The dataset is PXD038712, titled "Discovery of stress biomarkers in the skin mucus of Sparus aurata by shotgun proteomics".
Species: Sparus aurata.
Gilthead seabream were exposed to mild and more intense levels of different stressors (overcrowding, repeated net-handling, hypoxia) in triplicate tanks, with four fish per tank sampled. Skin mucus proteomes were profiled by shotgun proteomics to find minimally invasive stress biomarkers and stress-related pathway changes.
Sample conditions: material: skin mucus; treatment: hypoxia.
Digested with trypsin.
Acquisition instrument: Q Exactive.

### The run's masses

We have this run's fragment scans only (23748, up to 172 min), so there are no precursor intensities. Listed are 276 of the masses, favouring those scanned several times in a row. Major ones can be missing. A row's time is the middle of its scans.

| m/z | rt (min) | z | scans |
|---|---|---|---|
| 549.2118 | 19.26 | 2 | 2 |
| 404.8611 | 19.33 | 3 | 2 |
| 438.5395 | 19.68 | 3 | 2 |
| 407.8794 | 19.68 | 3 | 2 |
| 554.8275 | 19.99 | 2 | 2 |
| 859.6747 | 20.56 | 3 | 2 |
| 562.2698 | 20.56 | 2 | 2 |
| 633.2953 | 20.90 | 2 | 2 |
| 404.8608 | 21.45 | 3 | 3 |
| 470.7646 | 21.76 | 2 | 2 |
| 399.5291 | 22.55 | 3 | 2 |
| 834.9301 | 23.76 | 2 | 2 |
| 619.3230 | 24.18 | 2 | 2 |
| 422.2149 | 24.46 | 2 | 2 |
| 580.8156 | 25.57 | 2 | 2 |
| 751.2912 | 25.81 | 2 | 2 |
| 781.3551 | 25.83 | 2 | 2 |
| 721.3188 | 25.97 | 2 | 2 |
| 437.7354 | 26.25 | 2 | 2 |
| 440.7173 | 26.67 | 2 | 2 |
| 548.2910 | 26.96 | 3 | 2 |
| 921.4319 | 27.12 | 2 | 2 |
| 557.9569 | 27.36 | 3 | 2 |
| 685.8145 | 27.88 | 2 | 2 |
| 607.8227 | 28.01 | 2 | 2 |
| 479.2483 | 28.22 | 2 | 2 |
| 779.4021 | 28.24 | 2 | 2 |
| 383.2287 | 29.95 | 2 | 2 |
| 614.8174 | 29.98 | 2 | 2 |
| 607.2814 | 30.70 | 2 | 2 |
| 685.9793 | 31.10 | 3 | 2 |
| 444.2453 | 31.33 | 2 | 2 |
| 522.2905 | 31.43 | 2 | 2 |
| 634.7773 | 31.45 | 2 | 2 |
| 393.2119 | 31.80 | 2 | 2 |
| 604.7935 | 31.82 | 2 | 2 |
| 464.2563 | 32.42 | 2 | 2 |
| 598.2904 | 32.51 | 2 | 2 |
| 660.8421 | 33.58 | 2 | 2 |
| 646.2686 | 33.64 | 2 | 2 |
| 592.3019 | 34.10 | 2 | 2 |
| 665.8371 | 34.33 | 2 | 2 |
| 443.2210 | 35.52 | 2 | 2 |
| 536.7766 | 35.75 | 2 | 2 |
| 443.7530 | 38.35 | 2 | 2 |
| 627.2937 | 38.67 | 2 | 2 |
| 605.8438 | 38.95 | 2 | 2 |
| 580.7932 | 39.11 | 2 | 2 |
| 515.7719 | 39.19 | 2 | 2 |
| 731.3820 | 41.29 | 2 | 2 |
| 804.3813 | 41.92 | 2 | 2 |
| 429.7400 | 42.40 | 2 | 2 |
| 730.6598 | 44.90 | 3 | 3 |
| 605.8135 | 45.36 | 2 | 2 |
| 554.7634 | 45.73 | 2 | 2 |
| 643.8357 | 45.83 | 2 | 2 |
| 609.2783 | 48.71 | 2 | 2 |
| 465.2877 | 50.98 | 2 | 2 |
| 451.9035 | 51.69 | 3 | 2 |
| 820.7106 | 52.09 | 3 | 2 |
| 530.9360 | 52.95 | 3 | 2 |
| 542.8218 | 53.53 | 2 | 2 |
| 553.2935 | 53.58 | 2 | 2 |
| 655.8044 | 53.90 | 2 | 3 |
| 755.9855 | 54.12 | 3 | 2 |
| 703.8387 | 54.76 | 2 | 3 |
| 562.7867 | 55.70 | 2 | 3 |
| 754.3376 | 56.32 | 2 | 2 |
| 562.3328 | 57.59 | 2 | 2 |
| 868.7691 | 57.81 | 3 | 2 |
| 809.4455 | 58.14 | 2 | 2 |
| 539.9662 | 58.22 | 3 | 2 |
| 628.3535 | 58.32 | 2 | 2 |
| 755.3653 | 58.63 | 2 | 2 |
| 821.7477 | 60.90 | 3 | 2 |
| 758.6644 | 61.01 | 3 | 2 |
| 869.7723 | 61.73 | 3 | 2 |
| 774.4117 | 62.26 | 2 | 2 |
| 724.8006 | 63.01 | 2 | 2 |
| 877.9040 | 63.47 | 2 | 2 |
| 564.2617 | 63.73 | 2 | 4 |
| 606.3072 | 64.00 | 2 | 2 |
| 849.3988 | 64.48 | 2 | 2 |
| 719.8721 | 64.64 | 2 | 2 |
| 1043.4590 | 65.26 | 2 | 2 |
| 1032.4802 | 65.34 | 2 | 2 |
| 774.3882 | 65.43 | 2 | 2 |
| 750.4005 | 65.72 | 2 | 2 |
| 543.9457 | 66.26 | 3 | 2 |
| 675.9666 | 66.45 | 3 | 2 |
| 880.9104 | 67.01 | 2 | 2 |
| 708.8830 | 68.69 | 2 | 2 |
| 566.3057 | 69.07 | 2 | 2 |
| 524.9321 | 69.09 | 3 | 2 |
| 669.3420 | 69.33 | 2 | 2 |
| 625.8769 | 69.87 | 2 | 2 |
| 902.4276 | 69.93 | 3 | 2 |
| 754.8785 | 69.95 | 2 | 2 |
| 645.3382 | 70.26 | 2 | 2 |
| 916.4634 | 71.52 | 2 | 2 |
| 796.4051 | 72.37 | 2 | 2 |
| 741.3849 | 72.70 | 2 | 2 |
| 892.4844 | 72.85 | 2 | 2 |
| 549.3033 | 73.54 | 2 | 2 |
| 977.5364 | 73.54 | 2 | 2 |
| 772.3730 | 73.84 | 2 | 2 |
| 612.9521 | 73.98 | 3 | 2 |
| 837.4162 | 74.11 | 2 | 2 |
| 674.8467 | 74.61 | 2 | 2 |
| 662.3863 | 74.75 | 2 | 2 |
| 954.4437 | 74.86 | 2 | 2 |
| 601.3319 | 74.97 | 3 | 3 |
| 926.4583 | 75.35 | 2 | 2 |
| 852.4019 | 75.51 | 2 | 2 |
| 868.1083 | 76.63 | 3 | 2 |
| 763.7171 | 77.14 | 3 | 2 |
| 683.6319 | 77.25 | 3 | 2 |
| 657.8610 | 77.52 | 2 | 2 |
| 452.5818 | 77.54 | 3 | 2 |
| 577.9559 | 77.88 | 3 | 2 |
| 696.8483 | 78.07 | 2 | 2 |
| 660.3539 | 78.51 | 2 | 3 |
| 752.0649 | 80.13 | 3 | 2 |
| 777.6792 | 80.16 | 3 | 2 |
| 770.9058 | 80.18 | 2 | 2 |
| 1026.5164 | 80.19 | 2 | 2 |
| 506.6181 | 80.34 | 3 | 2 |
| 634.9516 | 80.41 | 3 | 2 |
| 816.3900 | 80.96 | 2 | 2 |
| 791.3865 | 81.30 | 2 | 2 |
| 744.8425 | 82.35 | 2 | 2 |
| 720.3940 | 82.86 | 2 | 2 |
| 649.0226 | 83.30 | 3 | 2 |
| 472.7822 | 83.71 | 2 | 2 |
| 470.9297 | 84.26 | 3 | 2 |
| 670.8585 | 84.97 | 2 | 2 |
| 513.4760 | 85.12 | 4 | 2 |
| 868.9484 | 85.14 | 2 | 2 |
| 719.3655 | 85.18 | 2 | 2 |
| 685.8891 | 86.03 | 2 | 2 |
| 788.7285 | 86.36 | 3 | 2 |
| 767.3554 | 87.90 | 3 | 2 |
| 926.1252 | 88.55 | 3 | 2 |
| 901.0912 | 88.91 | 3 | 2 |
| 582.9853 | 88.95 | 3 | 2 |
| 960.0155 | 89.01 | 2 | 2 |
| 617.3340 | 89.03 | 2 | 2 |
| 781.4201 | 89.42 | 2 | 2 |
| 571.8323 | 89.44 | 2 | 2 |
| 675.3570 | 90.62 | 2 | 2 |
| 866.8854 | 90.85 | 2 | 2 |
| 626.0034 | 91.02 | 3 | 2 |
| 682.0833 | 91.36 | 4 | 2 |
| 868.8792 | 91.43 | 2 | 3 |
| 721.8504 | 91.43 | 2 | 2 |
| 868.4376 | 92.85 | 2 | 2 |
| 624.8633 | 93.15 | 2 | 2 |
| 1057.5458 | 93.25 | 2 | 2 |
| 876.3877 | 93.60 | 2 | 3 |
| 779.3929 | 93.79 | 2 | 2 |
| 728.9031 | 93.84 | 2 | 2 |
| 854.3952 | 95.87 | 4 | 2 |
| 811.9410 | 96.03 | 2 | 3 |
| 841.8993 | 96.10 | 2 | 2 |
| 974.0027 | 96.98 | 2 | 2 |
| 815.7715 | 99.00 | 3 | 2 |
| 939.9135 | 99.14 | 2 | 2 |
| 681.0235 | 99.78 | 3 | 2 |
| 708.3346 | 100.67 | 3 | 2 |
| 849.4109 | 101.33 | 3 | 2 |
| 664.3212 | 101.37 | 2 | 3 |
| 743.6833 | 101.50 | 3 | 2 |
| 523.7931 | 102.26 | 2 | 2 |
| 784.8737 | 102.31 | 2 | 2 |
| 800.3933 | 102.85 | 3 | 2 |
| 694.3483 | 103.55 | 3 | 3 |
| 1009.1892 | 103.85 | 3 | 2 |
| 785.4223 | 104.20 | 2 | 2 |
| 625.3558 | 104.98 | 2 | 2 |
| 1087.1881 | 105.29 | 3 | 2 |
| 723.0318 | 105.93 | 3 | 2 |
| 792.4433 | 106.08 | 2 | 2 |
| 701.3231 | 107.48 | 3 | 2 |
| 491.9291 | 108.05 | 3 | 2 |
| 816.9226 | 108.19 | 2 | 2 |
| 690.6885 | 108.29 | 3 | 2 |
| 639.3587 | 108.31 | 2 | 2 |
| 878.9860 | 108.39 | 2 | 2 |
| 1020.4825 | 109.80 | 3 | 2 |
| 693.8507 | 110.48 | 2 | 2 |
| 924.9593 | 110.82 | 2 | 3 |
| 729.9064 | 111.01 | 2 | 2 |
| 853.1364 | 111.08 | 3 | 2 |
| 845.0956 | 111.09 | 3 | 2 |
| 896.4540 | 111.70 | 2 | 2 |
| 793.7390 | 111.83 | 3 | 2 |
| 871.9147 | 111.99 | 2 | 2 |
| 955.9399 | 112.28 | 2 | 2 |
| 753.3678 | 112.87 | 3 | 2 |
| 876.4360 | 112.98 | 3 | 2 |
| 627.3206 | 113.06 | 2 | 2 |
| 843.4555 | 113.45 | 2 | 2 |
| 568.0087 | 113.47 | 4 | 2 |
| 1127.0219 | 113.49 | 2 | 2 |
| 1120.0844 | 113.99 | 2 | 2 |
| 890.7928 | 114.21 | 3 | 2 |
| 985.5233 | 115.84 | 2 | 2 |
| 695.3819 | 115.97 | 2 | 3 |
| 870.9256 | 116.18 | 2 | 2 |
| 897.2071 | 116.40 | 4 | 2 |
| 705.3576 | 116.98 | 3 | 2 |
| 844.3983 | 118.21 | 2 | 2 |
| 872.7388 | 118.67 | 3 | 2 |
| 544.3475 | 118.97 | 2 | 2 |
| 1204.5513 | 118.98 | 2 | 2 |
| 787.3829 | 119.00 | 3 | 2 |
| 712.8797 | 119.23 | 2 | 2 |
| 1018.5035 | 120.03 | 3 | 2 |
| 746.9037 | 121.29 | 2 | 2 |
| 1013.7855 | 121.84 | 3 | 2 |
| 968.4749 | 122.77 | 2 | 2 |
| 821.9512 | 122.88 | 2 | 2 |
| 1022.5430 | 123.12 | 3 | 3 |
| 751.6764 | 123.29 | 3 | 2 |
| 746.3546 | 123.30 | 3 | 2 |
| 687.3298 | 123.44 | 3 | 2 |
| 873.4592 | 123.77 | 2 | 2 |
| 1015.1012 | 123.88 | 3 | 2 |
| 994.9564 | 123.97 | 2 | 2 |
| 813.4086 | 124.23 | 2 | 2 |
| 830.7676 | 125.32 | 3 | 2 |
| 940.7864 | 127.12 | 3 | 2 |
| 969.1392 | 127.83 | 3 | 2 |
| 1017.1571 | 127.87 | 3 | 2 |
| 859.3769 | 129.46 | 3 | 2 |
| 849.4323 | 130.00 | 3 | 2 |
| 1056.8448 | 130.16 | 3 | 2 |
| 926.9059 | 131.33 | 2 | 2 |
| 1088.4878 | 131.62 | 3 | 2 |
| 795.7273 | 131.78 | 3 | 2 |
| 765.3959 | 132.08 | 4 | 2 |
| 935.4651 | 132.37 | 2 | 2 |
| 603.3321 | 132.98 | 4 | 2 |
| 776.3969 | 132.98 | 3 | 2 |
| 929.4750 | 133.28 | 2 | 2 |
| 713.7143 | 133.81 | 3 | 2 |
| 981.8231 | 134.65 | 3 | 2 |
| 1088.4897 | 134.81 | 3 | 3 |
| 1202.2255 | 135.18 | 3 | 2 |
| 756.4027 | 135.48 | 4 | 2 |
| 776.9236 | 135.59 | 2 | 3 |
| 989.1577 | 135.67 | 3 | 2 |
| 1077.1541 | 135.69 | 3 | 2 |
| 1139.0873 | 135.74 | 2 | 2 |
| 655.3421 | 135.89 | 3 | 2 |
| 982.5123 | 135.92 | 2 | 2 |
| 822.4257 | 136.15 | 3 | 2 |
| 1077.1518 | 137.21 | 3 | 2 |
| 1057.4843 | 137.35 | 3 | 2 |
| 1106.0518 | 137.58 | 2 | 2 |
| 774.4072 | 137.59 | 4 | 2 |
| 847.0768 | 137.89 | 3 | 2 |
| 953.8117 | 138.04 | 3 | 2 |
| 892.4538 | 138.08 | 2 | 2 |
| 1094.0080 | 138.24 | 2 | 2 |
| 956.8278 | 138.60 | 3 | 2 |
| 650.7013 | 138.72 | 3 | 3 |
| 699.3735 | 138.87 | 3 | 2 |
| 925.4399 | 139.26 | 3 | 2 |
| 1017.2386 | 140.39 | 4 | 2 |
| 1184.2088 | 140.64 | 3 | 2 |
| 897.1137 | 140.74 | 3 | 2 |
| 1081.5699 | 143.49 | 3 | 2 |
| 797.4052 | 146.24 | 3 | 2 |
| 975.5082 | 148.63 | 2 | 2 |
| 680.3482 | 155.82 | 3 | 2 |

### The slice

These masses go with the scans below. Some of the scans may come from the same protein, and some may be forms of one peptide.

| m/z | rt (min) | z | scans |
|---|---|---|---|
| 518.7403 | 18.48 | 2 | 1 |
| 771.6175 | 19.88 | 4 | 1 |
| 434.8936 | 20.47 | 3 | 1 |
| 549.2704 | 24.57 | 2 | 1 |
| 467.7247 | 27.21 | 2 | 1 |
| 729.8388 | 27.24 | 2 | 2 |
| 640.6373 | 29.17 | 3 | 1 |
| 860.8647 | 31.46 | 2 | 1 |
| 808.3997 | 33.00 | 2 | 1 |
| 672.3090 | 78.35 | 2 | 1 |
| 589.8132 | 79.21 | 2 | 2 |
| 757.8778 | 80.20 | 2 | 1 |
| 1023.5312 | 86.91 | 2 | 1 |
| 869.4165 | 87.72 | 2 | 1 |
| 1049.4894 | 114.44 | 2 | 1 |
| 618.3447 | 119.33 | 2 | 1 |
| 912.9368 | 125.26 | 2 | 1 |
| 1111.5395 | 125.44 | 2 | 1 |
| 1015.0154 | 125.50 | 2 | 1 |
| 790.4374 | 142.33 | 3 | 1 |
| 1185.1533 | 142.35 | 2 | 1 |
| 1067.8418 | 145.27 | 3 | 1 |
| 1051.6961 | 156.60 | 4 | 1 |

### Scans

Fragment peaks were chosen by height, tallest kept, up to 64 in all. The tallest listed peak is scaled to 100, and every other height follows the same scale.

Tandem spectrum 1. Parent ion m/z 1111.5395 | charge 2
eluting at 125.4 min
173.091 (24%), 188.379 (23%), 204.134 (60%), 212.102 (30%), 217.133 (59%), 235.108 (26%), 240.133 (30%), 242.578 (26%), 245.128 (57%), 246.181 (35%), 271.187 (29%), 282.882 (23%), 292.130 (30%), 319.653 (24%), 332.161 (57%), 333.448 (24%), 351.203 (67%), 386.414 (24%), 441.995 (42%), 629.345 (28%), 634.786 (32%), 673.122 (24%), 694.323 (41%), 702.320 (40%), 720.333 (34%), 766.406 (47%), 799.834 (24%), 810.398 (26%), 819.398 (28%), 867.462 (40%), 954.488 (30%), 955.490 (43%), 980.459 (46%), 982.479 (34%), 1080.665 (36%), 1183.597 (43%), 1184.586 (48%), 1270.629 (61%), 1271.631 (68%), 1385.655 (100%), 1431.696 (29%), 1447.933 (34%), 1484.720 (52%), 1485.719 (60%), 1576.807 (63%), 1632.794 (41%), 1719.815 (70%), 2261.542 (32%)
Proposed peptides:
  SATPFSFVDSTQSTGTGSLFGK	90%
Protein: E3 SUMO-protein ligase RanBP2 (RANBP2, A0A671X3V7)
Fragment matches: y2 = 204.134, y3 = 351.203, y8 = 766.406, y9 = 867.462, y10 = 954.488, y12 = 1183.597, y13 = 1270.629, y14 = 1385.655, y15 = 1484.720, b7-H2O = 720.333, b8-H2O = 819.398, internal PFS = 332.161, y13 isotope = 1271.631, y15 isotope = 1485.719

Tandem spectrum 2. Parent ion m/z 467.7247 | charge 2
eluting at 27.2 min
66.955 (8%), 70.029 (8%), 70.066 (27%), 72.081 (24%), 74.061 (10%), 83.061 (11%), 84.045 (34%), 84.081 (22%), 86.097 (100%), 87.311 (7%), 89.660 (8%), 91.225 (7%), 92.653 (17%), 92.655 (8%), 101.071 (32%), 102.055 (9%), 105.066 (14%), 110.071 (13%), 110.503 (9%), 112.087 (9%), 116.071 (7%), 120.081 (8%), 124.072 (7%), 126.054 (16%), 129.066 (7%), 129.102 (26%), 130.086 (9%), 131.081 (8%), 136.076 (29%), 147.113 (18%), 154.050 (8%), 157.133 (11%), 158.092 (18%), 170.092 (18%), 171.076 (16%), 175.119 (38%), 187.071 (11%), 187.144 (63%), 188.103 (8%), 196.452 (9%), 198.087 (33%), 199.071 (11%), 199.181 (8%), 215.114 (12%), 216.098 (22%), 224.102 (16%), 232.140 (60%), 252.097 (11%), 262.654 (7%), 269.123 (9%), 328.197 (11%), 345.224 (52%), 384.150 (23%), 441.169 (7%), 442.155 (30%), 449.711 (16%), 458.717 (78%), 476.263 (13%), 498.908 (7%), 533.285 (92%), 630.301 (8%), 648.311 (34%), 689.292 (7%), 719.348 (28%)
Proposed peptides:
  QSADGMLGR	99%
Protein: Uncharacterized LOC115575854 (LOC115575854, A0A671XHW8)
Fragment matches: y1 = 175.119, y2 = 232.140, y3 = 345.224, y4 = 476.263, y5 = 533.285, y6 = 648.311, y7 = 719.348, b2 = 216.098, y1-NH3 = 158.092, y2-NH3 = 215.114, y3-NH3 = 328.197, y6-H2O = 630.301, b2-H2O = 198.087, b2-NH3 = 199.071, b3-H2O = 269.123, b4-H2O = 384.150, b5-H2O = 441.169, b5-NH3 = 442.155, a1 = 101.071, a2 = 188.103, prec-H2O 2+ = 458.717, internal AD = 187.071, immonium Q-NH3 = 84.045, immonium L/I = 86.097, immonium R-NH3 = 112.087

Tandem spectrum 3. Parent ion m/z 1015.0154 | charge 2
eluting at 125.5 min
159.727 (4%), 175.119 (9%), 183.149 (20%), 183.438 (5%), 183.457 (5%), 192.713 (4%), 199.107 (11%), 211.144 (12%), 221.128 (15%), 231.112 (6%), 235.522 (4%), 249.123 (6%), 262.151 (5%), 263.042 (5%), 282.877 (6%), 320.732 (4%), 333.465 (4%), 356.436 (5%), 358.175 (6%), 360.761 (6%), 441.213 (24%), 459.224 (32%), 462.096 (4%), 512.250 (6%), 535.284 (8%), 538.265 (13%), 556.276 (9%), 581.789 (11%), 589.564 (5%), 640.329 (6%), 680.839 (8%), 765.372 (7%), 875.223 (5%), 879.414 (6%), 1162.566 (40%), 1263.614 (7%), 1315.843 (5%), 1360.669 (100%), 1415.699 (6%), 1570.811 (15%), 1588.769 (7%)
Proposed peptides:
  [Gln->pyro-Glu]-QVFTPLPTPSVNTESSVSR	99%
Protein: a variant or close relative of Desmoglein-2-like (LOC115592030, A0A671UTH7)
Fragment matches: y1 = 175.119, y2 = 262.151, y5 = 535.284, y7 = 765.372, y8 = 879.414, y11 = 1162.566, y11 2+ = 581.789, y12 = 1263.614, y13 = 1360.669, y13 2+ = 680.839, y15 = 1570.811, b3 = 358.175, b4 = 459.224, b5 = 556.276, b4-H2O = 441.213, b5-H2O = 538.265, internal PL-CO = 183.149, internal TP = 199.107, internal PL = 211.144, internal FT-CO = 221.128, internal FT-H2O = 231.112, internal FT = 249.123

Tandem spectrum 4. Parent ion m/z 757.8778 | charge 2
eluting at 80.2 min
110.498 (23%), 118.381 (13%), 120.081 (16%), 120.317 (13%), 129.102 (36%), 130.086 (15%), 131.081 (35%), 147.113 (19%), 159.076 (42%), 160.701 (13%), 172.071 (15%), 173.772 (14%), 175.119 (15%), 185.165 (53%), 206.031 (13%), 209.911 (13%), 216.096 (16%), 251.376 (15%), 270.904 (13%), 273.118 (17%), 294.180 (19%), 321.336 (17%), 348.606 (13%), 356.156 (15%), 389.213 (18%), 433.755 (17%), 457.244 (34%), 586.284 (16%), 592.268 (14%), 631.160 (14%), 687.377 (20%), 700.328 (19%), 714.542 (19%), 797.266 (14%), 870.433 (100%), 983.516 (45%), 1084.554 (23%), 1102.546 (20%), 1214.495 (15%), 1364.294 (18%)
Proposed peptides:
  SATGNTILGNEYFK	98%
Protein: AIG1-type G domain-containing protein (A0A671X3N9)
Fragment matches: y1 = 147.113, y2 = 294.180, y3 = 457.244, y4 = 586.284, y5 = 700.328, y7 = 870.433, y8 = 983.516, y9 = 1084.554, b2 = 159.076, y1-H2O = 129.102, y1-NH3 = 130.086, a2 = 131.081, internal GN = 172.071, internal NT = 216.096, internal TGN = 273.118, immonium F = 120.081

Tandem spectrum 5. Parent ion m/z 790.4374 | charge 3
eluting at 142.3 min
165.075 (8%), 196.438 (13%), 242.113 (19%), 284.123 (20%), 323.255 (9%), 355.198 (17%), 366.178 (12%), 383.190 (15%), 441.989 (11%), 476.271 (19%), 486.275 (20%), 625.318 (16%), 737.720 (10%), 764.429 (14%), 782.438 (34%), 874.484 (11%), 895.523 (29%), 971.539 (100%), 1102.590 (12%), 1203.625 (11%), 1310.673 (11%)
Proposed peptides:
  LGPSTQVVLLSATMPADVLEVTK	90%
Protein: RNA helicase (LOC115589498, A0A671XKQ0)
Fragment matches: y4 = 476.271, y8 = 874.484, y9 = 971.539, y9 2+ = 486.275, y10 = 1102.590, y11 = 1203.625, b4 = 355.198, b8 = 782.438, b9 = 895.523, b8-H2O = 764.429, internal GPS = 242.113, internal PAD = 284.123, internal PADV = 383.190, internal PADVLE = 625.318

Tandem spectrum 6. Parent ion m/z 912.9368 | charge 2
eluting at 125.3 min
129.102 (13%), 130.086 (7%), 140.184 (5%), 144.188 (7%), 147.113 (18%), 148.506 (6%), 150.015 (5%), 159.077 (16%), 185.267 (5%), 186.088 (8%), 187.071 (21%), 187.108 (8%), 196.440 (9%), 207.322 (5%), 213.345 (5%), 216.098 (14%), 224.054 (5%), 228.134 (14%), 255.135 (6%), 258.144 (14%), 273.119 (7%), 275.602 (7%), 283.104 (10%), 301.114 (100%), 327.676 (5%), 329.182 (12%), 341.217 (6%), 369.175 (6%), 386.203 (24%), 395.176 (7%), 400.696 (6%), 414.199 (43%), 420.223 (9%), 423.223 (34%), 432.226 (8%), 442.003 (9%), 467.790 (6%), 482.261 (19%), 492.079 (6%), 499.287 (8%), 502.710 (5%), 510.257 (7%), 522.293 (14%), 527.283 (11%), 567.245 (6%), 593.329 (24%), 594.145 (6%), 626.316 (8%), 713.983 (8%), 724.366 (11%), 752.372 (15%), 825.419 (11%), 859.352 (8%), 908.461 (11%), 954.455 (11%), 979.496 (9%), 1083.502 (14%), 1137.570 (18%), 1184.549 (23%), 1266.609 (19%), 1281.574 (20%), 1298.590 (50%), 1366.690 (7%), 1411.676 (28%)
Proposed peptides:
  DANLLNTEETMAVFEK	99%
Protein: GDP-L-fucose synthase (GFUS, A0A671VU79)
Fragment matches: y1 = 147.113, y3 = 423.223, y4 = 522.293, y5 = 593.329, y6 = 724.366, y7 = 825.419, y8 = 954.455, y9 = 1083.502, y10 = 1184.549, y11 = 1298.590, y12 = 1411.676, b2 = 187.071, b3 = 301.114, b4 = 414.199, b5 = 527.283, y1-H2O = 129.102, y1-NH3 = 130.086, y2-H2O = 258.144, y11-NH3 = 1281.574, b3-H2O = 283.104, b5-NH3 = 510.257, a2 = 159.077, a3 = 273.119, a4 = 386.203, a5 = 499.287, internal AN = 186.088, internal NT = 216.098, internal NL = 228.134, internal LNT = 329.182, internal NLL = 341.217

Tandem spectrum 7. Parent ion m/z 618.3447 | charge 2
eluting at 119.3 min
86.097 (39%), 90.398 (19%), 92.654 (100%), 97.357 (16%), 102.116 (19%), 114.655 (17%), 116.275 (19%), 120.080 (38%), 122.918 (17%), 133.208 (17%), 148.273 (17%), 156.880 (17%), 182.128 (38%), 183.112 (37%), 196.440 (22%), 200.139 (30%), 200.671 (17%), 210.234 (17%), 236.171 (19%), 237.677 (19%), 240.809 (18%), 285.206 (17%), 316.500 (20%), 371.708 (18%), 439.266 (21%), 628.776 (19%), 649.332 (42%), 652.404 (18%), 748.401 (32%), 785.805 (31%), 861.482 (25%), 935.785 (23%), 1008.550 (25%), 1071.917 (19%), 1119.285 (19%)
Proposed peptides:
  QVFLVTELMR	90%
Protein: Ribosomal protein S6 kinase (RPS6KA1, A0A671VA79)
Fragment matches: y5 = 649.332, y6 = 748.401, y7 = 861.482, y8 = 1008.550, a2 = 200.139, immonium L/I = 86.097, immonium F = 120.080

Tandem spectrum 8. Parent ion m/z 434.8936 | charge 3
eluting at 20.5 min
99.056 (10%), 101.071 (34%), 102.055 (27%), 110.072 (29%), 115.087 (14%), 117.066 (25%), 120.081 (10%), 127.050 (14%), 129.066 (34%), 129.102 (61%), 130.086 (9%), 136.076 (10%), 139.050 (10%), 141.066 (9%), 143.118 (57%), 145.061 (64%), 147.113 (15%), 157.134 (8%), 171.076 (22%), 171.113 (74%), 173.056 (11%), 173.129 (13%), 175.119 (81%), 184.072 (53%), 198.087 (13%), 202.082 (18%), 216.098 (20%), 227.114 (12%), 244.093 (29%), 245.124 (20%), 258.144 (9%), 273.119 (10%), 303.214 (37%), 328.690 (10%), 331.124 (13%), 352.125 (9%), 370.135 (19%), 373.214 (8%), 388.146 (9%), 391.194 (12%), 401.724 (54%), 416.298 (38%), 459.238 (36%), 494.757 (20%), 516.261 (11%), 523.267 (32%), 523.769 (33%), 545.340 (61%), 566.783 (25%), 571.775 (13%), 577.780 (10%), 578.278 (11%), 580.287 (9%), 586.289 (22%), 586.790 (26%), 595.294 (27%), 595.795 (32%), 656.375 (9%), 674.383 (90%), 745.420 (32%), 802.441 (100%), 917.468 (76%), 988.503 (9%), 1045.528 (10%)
Proposed peptides:
  LGSGADGAEEIKR	99%
Protein: Ribosomal protein S6 kinase (RPS6KA1, A0A671VA79)
Fragment matches: y1 = 175.119, y2 = 303.214, y3 = 416.298, y4 = 545.340, y5 = 674.383, y6 = 745.420, y6 2+ = 373.214, y7 = 802.441, y7 2+ = 401.724, y8 = 917.468, y8 2+ = 459.238, y9 = 988.503, y9 2+ = 494.757, y10 = 1045.528, y10 2+ = 523.267, y11 2+ = 566.783, y12 2+ = 595.294, b2 = 171.113, b3 = 258.144, y5-H2O = 656.375, y5-H2O 2+ = 328.690, y12-H2O 2+ = 586.289, a2 = 143.118, internal GA-CO = 101.071, internal GS-CO = 117.066, internal GS-H2O = 127.050, internal GA = 129.066, internal GS = 145.061, internal DG = 173.056, internal GSG-H2O = 184.072, internal SGA-H2O = 198.087, internal GSG = 202.082, internal SGA = 216.098, internal GAD = 244.093, internal GSGA = 273.119, internal SGAD = 331.124, immonium E = 102.055, y10 2+ isotope = 523.769, y12-H2O 2+ isotope = 586.790, y12 2+ isotope = 595.795

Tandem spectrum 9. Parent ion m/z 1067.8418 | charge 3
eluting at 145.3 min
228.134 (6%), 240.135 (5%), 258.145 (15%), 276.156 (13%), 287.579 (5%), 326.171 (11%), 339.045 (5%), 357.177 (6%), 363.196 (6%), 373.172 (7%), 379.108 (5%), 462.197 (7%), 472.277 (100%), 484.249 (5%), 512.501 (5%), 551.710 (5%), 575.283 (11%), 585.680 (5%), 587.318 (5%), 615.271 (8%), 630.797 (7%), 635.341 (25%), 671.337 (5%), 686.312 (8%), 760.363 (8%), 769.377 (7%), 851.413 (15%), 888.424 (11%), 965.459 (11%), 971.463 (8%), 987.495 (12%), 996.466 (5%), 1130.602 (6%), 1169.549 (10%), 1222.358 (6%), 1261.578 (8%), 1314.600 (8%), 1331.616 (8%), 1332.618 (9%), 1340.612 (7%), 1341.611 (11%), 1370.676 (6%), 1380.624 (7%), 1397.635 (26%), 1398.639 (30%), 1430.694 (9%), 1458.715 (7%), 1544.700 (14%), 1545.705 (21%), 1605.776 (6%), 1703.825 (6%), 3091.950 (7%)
Proposed peptides:
  AFAGDIANQVASDAVQVFGGNGFNSEYPVEK	99%
Protein: Medium-chain specific acyl-CoA dehydrogenase, mitochondrial (ACADM, A0A671WIF2)
Fragment matches: y2 = 276.156, y4 = 472.277, y5 = 635.341, y7 = 851.413, y8 = 965.459, y10 = 1169.549, y12 = 1340.612, y13 = 1397.635, y14 = 1544.700, y18 2+ = 971.463, y26 2+ = 1370.676, b5 = 462.197, b6 = 575.283, b8 = 760.363, b9 = 888.424, b10 = 987.495, b14 = 1331.616, b15 = 1430.694, y2-H2O = 258.145, b14-NH3 = 1314.600, internal QV = 228.134, internal PVE = 326.171, internal AGDI = 357.177, internal VASD = 373.172, b14 isotope = 1332.618, y13 isotope = 1398.639, y14 isotope = 1545.705

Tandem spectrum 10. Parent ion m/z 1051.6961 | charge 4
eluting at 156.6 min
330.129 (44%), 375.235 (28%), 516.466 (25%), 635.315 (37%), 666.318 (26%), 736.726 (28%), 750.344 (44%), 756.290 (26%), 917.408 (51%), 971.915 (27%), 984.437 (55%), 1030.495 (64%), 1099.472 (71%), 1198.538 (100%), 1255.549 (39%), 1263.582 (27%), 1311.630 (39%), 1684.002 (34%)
Proposed peptides:
  [Acetyl]-SAEYDNSDNGPEGMEPDGIIESNWNEIVDSFDEMSLR	60%
Protein: RNA helicase (LOC115589498, A0A671XKQ0), if the peptide is right
Fragment matches: y3 = 375.235, y5 = 635.315, y6 = 750.344, y8 = 984.437, y9 = 1099.472, y10 = 1198.538, y11 = 1311.630, b3 = 330.129

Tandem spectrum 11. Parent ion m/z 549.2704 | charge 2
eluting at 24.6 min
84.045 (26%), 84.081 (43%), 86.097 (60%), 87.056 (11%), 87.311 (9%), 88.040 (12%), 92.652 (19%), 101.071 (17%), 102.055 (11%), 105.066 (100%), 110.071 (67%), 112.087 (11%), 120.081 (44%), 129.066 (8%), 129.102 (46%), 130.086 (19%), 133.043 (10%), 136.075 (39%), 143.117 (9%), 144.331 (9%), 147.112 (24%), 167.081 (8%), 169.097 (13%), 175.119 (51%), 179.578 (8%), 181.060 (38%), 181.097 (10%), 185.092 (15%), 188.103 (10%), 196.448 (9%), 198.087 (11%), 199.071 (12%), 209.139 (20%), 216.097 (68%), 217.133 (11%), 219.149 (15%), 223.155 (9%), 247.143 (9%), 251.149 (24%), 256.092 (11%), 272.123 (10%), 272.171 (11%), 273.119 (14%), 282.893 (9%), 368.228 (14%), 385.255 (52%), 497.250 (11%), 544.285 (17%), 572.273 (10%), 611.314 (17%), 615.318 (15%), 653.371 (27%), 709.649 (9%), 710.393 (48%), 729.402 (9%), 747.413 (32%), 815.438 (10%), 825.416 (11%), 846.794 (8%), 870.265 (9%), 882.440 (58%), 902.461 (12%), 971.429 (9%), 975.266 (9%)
Proposed peptides:
  SQGDGPGNPLR	99%
Protein: Ubiquitin carboxyl-terminal hydrolase 7 (USP7, A0A671XKD7)
Fragment matches: y1 = 175.119, y3 = 385.255, y6 = 653.371, y7 = 710.393, y8 = 825.416, y9 = 882.440, b2 = 216.097, b3 = 273.119, y3-NH3 = 368.228, b2-H2O = 198.087, b2-NH3 = 199.071, b3-NH3 = 256.092, a2 = 188.103, immonium Q-NH3 = 84.045, immonium L/I = 86.097, immonium N = 87.056, immonium D = 88.040, immonium Q = 101.071, immonium R-NH3 = 112.087

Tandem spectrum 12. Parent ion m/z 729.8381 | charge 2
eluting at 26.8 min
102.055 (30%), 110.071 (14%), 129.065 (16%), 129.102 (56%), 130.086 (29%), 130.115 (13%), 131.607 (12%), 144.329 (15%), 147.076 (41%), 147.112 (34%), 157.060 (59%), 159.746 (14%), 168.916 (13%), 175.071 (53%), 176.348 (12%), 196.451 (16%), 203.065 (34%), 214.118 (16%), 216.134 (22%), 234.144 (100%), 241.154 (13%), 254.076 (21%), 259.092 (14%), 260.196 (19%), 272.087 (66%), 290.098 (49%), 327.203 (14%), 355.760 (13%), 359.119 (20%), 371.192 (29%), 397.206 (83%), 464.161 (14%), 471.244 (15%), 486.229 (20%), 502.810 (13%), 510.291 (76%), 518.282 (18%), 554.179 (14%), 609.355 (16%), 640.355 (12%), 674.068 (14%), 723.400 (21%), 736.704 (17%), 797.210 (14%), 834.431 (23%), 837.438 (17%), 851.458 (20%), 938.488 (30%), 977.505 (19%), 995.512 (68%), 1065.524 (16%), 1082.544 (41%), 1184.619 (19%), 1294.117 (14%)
Proposed peptides:
  SSDSSGSQNVLYSK	99%
Protein: Desmoglein-2-like (LOC115592030, A0A671UTH7)
Fragment matches: y1 = 147.112, y2 = 234.144, y3 = 397.206, y4 = 510.291, y5 = 609.355, y6 = 723.400, y7 = 851.458, y8 = 938.488, y9 = 995.512, y10 = 1082.544, b2 = 175.071, b3 = 290.098, b5 = 464.161, y1-H2O = 129.102, y1-NH3 = 130.086, y2-H2O = 216.134, y7-NH3 = 834.431, y9-H2O = 977.505, y10-NH3 = 1065.524, b2-H2O = 157.060, b3-H2O = 272.087, b4-H2O = 359.119, a2 = 147.076, internal SD = 203.065, internal NV = 214.118, internal NVL = 327.203

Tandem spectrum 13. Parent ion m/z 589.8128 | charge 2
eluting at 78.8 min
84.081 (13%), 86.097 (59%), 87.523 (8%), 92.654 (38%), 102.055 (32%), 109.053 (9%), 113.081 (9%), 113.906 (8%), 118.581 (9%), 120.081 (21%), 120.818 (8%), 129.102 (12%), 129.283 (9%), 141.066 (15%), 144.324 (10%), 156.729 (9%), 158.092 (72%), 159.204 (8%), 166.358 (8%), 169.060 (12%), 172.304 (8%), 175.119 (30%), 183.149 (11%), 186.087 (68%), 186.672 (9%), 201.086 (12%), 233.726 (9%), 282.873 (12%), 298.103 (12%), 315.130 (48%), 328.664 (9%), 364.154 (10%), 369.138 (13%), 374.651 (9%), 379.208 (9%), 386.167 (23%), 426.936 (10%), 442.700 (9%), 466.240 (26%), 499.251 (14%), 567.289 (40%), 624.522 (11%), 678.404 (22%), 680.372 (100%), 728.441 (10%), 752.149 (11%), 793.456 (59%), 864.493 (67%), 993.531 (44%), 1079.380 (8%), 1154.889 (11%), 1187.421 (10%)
Proposed peptides:
  NAEAILTSGFR	99%
Protein: Uncharacterized LOC115575854 (LOC115575854, A0A671XHW8)
Fragment matches: y1 = 175.119, y3 = 379.208, y4 = 466.240, y5 = 567.289, y6 = 680.372, y7 = 793.456, y8 = 864.493, y9 = 993.531, b2 = 186.087, b3 = 315.130, b4 = 386.167, b5 = 499.251, b2-NH3 = 169.060, b3-NH3 = 298.103, b4-NH3 = 369.138, a2 = 158.092, internal AE = 201.086, immonium L/I = 86.097, immonium E = 102.055, immonium F = 120.081

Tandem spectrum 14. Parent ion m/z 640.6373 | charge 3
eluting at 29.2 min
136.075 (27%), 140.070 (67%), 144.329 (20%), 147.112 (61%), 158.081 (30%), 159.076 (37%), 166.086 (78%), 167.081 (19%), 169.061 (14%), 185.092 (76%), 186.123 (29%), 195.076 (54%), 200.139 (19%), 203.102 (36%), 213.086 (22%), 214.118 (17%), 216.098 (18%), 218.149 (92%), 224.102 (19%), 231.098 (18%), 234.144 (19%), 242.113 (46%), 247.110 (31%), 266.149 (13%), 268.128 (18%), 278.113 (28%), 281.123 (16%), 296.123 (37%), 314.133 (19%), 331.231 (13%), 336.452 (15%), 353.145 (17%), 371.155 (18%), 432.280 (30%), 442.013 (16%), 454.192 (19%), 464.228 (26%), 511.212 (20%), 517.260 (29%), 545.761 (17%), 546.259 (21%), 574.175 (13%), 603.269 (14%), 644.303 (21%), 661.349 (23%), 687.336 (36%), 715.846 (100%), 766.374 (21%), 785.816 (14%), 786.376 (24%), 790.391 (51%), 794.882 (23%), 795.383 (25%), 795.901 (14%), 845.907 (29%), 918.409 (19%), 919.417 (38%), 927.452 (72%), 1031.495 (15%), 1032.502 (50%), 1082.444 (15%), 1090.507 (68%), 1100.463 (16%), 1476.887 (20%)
Proposed peptides:
  ETTGTGPSVYHENDTIAK	99%
Protein: VPS26, retromer complex component B (VPS26B, A0A671WP75)
Fragment matches: y1 = 147.112, y2 = 218.149, y3 = 331.231, y4 = 432.280, y6 = 661.349, y7 = 790.391, y8 = 927.452, y8 2+ = 464.228, y9 = 1090.507, y9 2+ = 545.761, y12 2+ = 687.336, y13 2+ = 715.846, y14 2+ = 766.374, y15 2+ = 794.882, b2 = 231.098, y2-H2O = 200.139, y15-NH3 2+ = 786.376, b2-H2O = 213.086, b3-H2O = 314.133, b4-H2O = 371.155, a2 = 203.102, internal TG = 159.076, internal PS-H2O = 167.081, internal PS = 185.092, internal GTG = 216.098, internal GPS-H2O = 224.102, internal GPS = 242.113, immonium Y = 136.075, y9 2+ isotope = 546.259, y15 2+ isotope = 795.383

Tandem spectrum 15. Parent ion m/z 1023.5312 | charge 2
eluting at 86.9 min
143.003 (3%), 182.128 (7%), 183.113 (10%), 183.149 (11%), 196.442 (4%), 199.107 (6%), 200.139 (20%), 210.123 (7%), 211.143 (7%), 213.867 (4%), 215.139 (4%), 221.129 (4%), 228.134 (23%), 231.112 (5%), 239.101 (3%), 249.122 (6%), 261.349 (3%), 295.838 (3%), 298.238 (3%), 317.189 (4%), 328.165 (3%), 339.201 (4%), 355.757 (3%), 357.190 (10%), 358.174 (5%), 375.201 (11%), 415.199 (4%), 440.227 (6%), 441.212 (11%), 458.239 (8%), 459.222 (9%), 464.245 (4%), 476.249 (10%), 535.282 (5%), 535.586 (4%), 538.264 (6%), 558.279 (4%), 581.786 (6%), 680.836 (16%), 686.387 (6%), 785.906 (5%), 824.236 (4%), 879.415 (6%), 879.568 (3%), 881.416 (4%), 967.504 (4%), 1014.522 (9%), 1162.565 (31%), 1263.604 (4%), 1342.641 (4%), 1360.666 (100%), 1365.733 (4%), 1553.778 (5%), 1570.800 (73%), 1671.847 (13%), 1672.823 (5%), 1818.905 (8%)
Compared with scan 3, the neutral mass is about 17.03 Da heavier. Shared peaks include scan 3's y5, y8, y11, y11 2+, y12, y13, y13 2+ and y15. Moved by the same mass: that scan's b3 to 375.201, b4 to 476.249.
Proposed peptides:
  QVFTPLPTPSVNTESSVSR	90%
Protein: a variant or close relative of Desmoglein-2-like (LOC115592030, A0A671UTH7)
Fragment matches: y5 = 535.282, y8 = 879.415, y11 = 1162.565, y11 2+ = 581.786, y12 = 1263.604, y13 = 1360.666, y13 2+ = 680.836, y15 = 1570.800, y15 2+ = 785.906, y16 = 1671.847, y17 = 1818.905, b2 = 228.134, b3 = 375.201, b4 = 476.249, b6 = 686.387, y15-NH3 = 1553.778, b2-H2O = 210.123, b3-H2O = 357.190, b3-NH3 = 358.174, b4-H2O = 458.239, b4-NH3 = 459.222, a2 = 200.139, prec-H2O 2+ = 1014.522, internal PL-CO = 183.149, internal TP = 199.107, internal PL = 211.143, internal FT-CO = 221.129, internal FT-H2O = 231.112, internal FT = 249.122

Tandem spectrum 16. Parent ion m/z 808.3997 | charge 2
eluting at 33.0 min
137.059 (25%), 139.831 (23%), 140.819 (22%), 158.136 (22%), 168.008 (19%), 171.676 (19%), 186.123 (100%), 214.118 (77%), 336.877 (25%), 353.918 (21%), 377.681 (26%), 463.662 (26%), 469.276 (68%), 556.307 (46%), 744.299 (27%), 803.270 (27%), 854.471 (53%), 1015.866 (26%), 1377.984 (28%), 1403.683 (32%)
Proposed peptides:
  NVSADSSTGGALSPAGPK	60%
Protein: La ribonucleoprotein 4B (LARP4B, A0A671Z4U9), if the peptide is right
Fragment matches: y5 = 469.276, y6 = 556.307, y10 = 854.471, b2 = 214.118, a2 = 186.123

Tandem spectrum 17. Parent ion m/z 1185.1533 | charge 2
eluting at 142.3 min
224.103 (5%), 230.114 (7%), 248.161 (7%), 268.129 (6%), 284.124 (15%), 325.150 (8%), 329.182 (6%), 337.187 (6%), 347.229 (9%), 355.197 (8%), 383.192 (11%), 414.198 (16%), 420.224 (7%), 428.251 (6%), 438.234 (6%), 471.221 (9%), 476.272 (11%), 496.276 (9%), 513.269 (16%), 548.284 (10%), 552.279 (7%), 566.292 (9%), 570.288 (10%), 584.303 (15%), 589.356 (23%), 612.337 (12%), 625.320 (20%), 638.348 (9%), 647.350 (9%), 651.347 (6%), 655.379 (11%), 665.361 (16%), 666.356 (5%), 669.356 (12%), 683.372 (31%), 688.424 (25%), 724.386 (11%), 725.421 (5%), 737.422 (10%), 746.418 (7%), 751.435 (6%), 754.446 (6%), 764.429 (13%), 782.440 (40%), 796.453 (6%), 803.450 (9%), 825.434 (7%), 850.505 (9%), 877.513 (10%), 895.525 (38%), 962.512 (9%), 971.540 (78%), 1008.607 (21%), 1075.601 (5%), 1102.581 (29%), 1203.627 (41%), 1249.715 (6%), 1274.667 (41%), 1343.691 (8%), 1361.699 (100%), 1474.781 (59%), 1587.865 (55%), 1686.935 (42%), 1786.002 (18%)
The same neutral mass as scan 5, in a different charge state and at about the same time. Shared peaks include scan 5's b4, b8, b9, y4, y9, y10 and y11.
Proposed peptides:
  LGPSTQVVLLSATMPADVLEVTK	99%
Protein: RNA helicase (LOC115589498, A0A671XKQ0)
Fragment matches: y2 = 248.161, y3 = 347.229, y4 = 476.272, y5 = 589.356, y6 = 688.424, y7 = 803.450, y9 = 971.540, y10 = 1102.581, y11 = 1203.627, y12 = 1274.667, y13 = 1361.699, y14 = 1474.781, y15 = 1587.865, y16 = 1686.935, y17 = 1786.002, b4 = 355.197, b6 = 584.303, b7 = 683.372, b8 = 782.440, b9 = 895.525, b10 = 1008.607, y13-H2O = 1343.691, b4-H2O = 337.187, b5-H2O = 438.234, b6-H2O = 566.292, b7-H2O = 665.361, b8-H2O = 764.429, b9-H2O = 877.513, b13-H2O = 1249.715, a7 = 655.379, a8 = 754.446, internal TQ = 230.114, internal PAD = 284.124, internal TQV = 329.182, internal PADV = 383.192, internal PSTQ = 414.198, internal TQVV = 428.251, internal PADVL = 496.276, internal PSTQV = 513.269, internal PSTQVV = 612.337, internal PADVLE = 625.320

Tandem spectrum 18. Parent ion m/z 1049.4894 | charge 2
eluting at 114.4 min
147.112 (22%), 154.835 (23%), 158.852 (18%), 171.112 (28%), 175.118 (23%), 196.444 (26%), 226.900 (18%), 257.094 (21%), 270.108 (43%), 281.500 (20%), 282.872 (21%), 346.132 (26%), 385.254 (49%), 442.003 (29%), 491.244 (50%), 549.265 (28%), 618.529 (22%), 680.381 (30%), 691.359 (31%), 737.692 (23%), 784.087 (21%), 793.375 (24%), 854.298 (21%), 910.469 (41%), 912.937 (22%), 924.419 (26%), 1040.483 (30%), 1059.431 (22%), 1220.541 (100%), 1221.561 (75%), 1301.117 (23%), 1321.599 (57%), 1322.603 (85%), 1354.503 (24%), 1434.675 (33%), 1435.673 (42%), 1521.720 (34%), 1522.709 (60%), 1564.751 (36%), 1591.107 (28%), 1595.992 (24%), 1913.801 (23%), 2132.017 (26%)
Proposed peptides:
  IGN[Deamidated]GSFSLTGGNWDTVSDAAK	85%
Protein: Ribosomal protein S6 kinase (RPS6KA1, A0A671VA79)
Fragment matches: y1 = 147.112, y5 = 491.244, y7 = 691.359, y12 = 1220.541, y13 = 1321.599, y14 = 1434.675, y15 = 1521.720, b2 = 171.112, prec-H2O 2+ = 1040.483, y13 isotope = 1322.603, y14 isotope = 1435.673

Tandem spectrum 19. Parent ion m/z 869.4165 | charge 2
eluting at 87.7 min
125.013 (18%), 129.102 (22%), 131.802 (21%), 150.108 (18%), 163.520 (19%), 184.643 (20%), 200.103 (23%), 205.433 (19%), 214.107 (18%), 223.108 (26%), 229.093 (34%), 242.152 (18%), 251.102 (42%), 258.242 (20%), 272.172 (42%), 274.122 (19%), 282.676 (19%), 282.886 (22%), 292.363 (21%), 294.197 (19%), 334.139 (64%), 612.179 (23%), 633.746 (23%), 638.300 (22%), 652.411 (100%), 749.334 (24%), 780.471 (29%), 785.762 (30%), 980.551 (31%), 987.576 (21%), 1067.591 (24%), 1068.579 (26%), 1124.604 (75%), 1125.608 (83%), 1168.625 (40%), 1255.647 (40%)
Proposed peptides:
  SYTMMGSAEQPGLIPR	99%
Protein: Kinesin family member 13B (KIF13B, A0A671XLT9)
Fragment matches: y2 = 272.172, y6 = 652.411, y7 = 780.471, y9 = 980.551, y10 = 1067.591, y11 = 1124.604, y12 = 1255.647, b2 = 251.102, b3-H2O = 334.139, a2 = 223.108, y11 isotope = 1125.608

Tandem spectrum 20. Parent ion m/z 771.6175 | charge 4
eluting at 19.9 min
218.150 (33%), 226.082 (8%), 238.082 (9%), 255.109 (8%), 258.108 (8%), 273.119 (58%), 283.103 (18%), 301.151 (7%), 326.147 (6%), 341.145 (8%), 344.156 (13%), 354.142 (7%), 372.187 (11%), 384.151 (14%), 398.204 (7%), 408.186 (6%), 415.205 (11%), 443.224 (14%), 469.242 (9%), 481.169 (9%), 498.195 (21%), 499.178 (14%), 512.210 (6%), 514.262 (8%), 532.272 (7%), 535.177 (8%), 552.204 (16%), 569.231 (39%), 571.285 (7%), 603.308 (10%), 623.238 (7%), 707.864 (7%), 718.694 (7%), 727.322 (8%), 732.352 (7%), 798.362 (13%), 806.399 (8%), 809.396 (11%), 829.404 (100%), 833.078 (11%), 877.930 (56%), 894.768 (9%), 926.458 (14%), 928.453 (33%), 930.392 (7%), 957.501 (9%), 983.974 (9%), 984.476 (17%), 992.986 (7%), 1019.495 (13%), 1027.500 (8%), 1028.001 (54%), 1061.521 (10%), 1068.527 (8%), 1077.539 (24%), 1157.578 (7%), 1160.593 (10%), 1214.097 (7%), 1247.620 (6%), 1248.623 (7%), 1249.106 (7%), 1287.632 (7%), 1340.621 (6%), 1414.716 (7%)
Proposed peptides:
  ESGQNAASGQVAQTPQDKEEAKPEANAEAK	99%
Protein: S100 calcium binding protein U (s100u, A0A671UU33)
Fragment matches: y2 = 218.150, y5 = 532.272, y6 = 603.308, y7 = 732.352, y8 = 829.404, y8 2+ = 415.205, y9 = 957.501, y11 = 1157.578, y13 = 1414.716, y13 2+ = 707.864, y16 2+ = 877.930, y17 2+ = 928.453, y19 2+ = 1028.001, y20 2+ = 1077.539, y20 3+ = 718.694, y23 3+ = 809.396, y24 2+ = 1249.106, y24 3+ = 833.078, y26 3+ = 894.768, b10 = 930.392, y5-H2O = 514.262, y18-NH3 2+ = 983.974, y19-NH3 2+ = 1019.495, y20-H2O 2+ = 1068.527, b4-H2O = 384.151, b5-H2O = 498.195, b5-NH3 = 499.178, b6-H2O = 569.231, internal SGQ-H2O = 255.109, internal SGQ = 273.119, internal AQT = 301.151, internal PQD = 341.145, internal NAAS = 344.156, internal QDK = 372.187, internal AQTP = 398.204, internal PQDK = 469.242, internal PQDKEE = 727.322, y18-NH3 2+ isotope = 984.476

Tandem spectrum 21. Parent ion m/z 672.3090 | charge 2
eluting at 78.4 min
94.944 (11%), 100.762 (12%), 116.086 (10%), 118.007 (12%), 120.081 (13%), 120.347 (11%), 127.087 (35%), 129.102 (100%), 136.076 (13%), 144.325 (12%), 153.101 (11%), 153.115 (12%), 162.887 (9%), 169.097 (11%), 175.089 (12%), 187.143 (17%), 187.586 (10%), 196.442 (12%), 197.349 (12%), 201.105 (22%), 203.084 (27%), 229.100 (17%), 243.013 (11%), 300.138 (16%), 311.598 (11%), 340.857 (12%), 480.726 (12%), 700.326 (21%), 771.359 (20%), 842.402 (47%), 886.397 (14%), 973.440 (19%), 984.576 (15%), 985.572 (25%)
Proposed peptides:
  AMAPMAAFDYQK	90%
Protein: Desmoglein-2-like (LOC115592030, A0A671UTH7)
Fragment matches: y5 = 700.326, y6 = 771.359, y7 = 842.402, y8 = 973.440, b2 = 203.084, y1-H2O = 129.102, a2 = 175.089, internal MAP = 300.138, immonium F = 120.081, immonium Y = 136.076

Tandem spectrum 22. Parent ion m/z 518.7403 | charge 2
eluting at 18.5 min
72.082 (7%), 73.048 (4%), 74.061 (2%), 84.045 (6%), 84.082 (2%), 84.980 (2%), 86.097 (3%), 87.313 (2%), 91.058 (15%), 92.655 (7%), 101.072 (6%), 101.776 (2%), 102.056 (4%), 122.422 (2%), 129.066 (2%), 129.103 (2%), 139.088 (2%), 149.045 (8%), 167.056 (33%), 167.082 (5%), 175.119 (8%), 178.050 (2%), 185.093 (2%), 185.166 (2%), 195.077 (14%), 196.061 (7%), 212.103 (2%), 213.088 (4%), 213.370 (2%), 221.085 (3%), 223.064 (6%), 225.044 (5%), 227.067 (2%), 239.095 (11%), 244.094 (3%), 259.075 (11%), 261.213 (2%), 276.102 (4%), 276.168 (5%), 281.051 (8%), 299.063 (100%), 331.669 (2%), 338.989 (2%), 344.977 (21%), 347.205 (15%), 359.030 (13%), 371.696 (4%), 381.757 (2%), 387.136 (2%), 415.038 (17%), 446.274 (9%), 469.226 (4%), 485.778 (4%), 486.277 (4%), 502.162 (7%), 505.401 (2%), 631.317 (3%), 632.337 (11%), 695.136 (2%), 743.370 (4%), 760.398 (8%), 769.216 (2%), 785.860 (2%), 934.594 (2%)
Proposed peptides:
  EM[Oxidation]QDAVATR	99%
Protein: Pro-cathepsin H (CTSH, A0A671XI91)
Fragment matches: y1 = 175.119, y2 = 276.168, y3 = 347.205, y4 = 446.274, y6 = 632.337, y7 = 760.398, y7-NH3 = 743.370, y7-H2O 2+ = 371.696, b2-CH4SO = 213.088, b2-H2O = 259.075, b3-H2O = 387.136, b4-H2O = 502.162, a1 = 102.056, immonium V = 72.082, immonium T = 74.061, immonium E-H2O = 84.045, immonium Q = 101.072

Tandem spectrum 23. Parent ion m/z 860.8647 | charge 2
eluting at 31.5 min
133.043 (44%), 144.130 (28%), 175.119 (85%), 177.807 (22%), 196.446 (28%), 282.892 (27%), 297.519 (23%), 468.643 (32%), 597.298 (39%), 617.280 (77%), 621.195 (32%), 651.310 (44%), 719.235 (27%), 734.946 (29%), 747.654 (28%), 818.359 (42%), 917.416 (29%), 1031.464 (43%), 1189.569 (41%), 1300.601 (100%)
Proposed peptides:
  EMC[Carbamidomethyl]PTANVSNPQGC[Carbamidomethyl]R	90%
Protein: Interferon regulatory factor 6 (IRF6, A0A671TSN8)
Fragment matches: y1 = 175.119, y5 = 617.280, y7 = 818.359, y8 = 917.416, y9 = 1031.464, y12 = 1300.601, immonium C(cam) = 133.043

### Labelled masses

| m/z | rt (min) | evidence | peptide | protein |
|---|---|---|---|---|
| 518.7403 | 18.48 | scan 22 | EM[Oxidation]QDAVATR | CTSH |
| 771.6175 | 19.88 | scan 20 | ESGQNAASGQVAQTPQDKEEAKPEANAEAK | s100u |
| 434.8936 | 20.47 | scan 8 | LGSGADGAEEIKR | RPS6KA1 |
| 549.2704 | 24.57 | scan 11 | SQGDGPGNPLR | USP7 |
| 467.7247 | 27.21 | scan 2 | QSADGMLGR | Uncharacterized LOC115575854 (A0A671XHW8) |
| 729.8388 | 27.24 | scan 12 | SSDSSGSQNVLYSK | Desmoglein-2-like (A0A671UTH7) |
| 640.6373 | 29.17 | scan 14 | ETTGTGPSVYHENDTIAK | VPS26B |
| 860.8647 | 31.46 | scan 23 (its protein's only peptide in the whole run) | EMC[Carbamidomethyl]PTANVSNPQGC[Carbamidomethyl]R | IRF6 (rests on one peptide) |
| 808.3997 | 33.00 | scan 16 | NVSADSSTGGALSPAGPK (uncertain) | LARP4B, if the peptide is right |
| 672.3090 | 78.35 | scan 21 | AMAPMAAFDYQK | Desmoglein-2-like (A0A671UTH7) |
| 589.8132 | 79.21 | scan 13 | NAEAILTSGFR | Uncharacterized LOC115575854 (A0A671XHW8) |
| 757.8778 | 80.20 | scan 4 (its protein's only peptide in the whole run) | SATGNTILGNEYFK | AIG1-type G domain-containing protein (A0A671X3N9) (rests on one peptide) |
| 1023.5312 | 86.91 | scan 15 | QVFTPLPTPSVNTESSVSR | a variant or close relative of Desmoglein-2-like (A0A671UTH7) |
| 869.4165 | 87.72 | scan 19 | SYTMMGSAEQPGLIPR | KIF13B |
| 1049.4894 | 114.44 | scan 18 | IGN[Deamidated]GSFSLTGGNWDTVSDAAK | RPS6KA1 |
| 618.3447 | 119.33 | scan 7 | QVFLVTELMR | RPS6KA1 |
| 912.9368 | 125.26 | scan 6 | DANLLNTEETMAVFEK | GFUS |
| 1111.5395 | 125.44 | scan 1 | SATPFSFVDSTQSTGTGSLFGK | RANBP2 |
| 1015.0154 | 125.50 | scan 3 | [Gln->pyro-Glu]-QVFTPLPTPSVNTESSVSR | a variant or close relative of Desmoglein-2-like (A0A671UTH7) |
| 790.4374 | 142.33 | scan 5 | LGPSTQVVLLSATMPADVLEVTK | RNA helicase (A0A671XKQ0) |
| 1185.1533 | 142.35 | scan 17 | LGPSTQVVLLSATMPADVLEVTK | RNA helicase (A0A671XKQ0) |
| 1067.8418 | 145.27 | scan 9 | AFAGDIANQVASDAVQVFGGNGFNSEYPVEK | ACADM |
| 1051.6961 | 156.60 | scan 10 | [Acetyl]-SAEYDNSDNGPEGMEPDGIIESNWNEIVDSFDEMSLR (uncertain) | RNA helicase (A0A671XKQ0), if the peptide is right |

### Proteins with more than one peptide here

- Scans 2 and 13: 2 peptides of Uncharacterized LOC115575854 (LOC115575854, A0A671XHW8). These scans cover residues 72-91 of its 195 residues.
- Scans 3, 12, 15 and 21: 3 peptides of Desmoglein-2-like (LOC115592030, A0A671UTH7) or of its close relatives.
- Scans 7, 8 and 18: 3 peptides of Ribosomal protein S6 kinase (RPS6KA1, A0A671VA79). These scans cover residues 333-345, 512-521 and 657-677 of its 763 residues.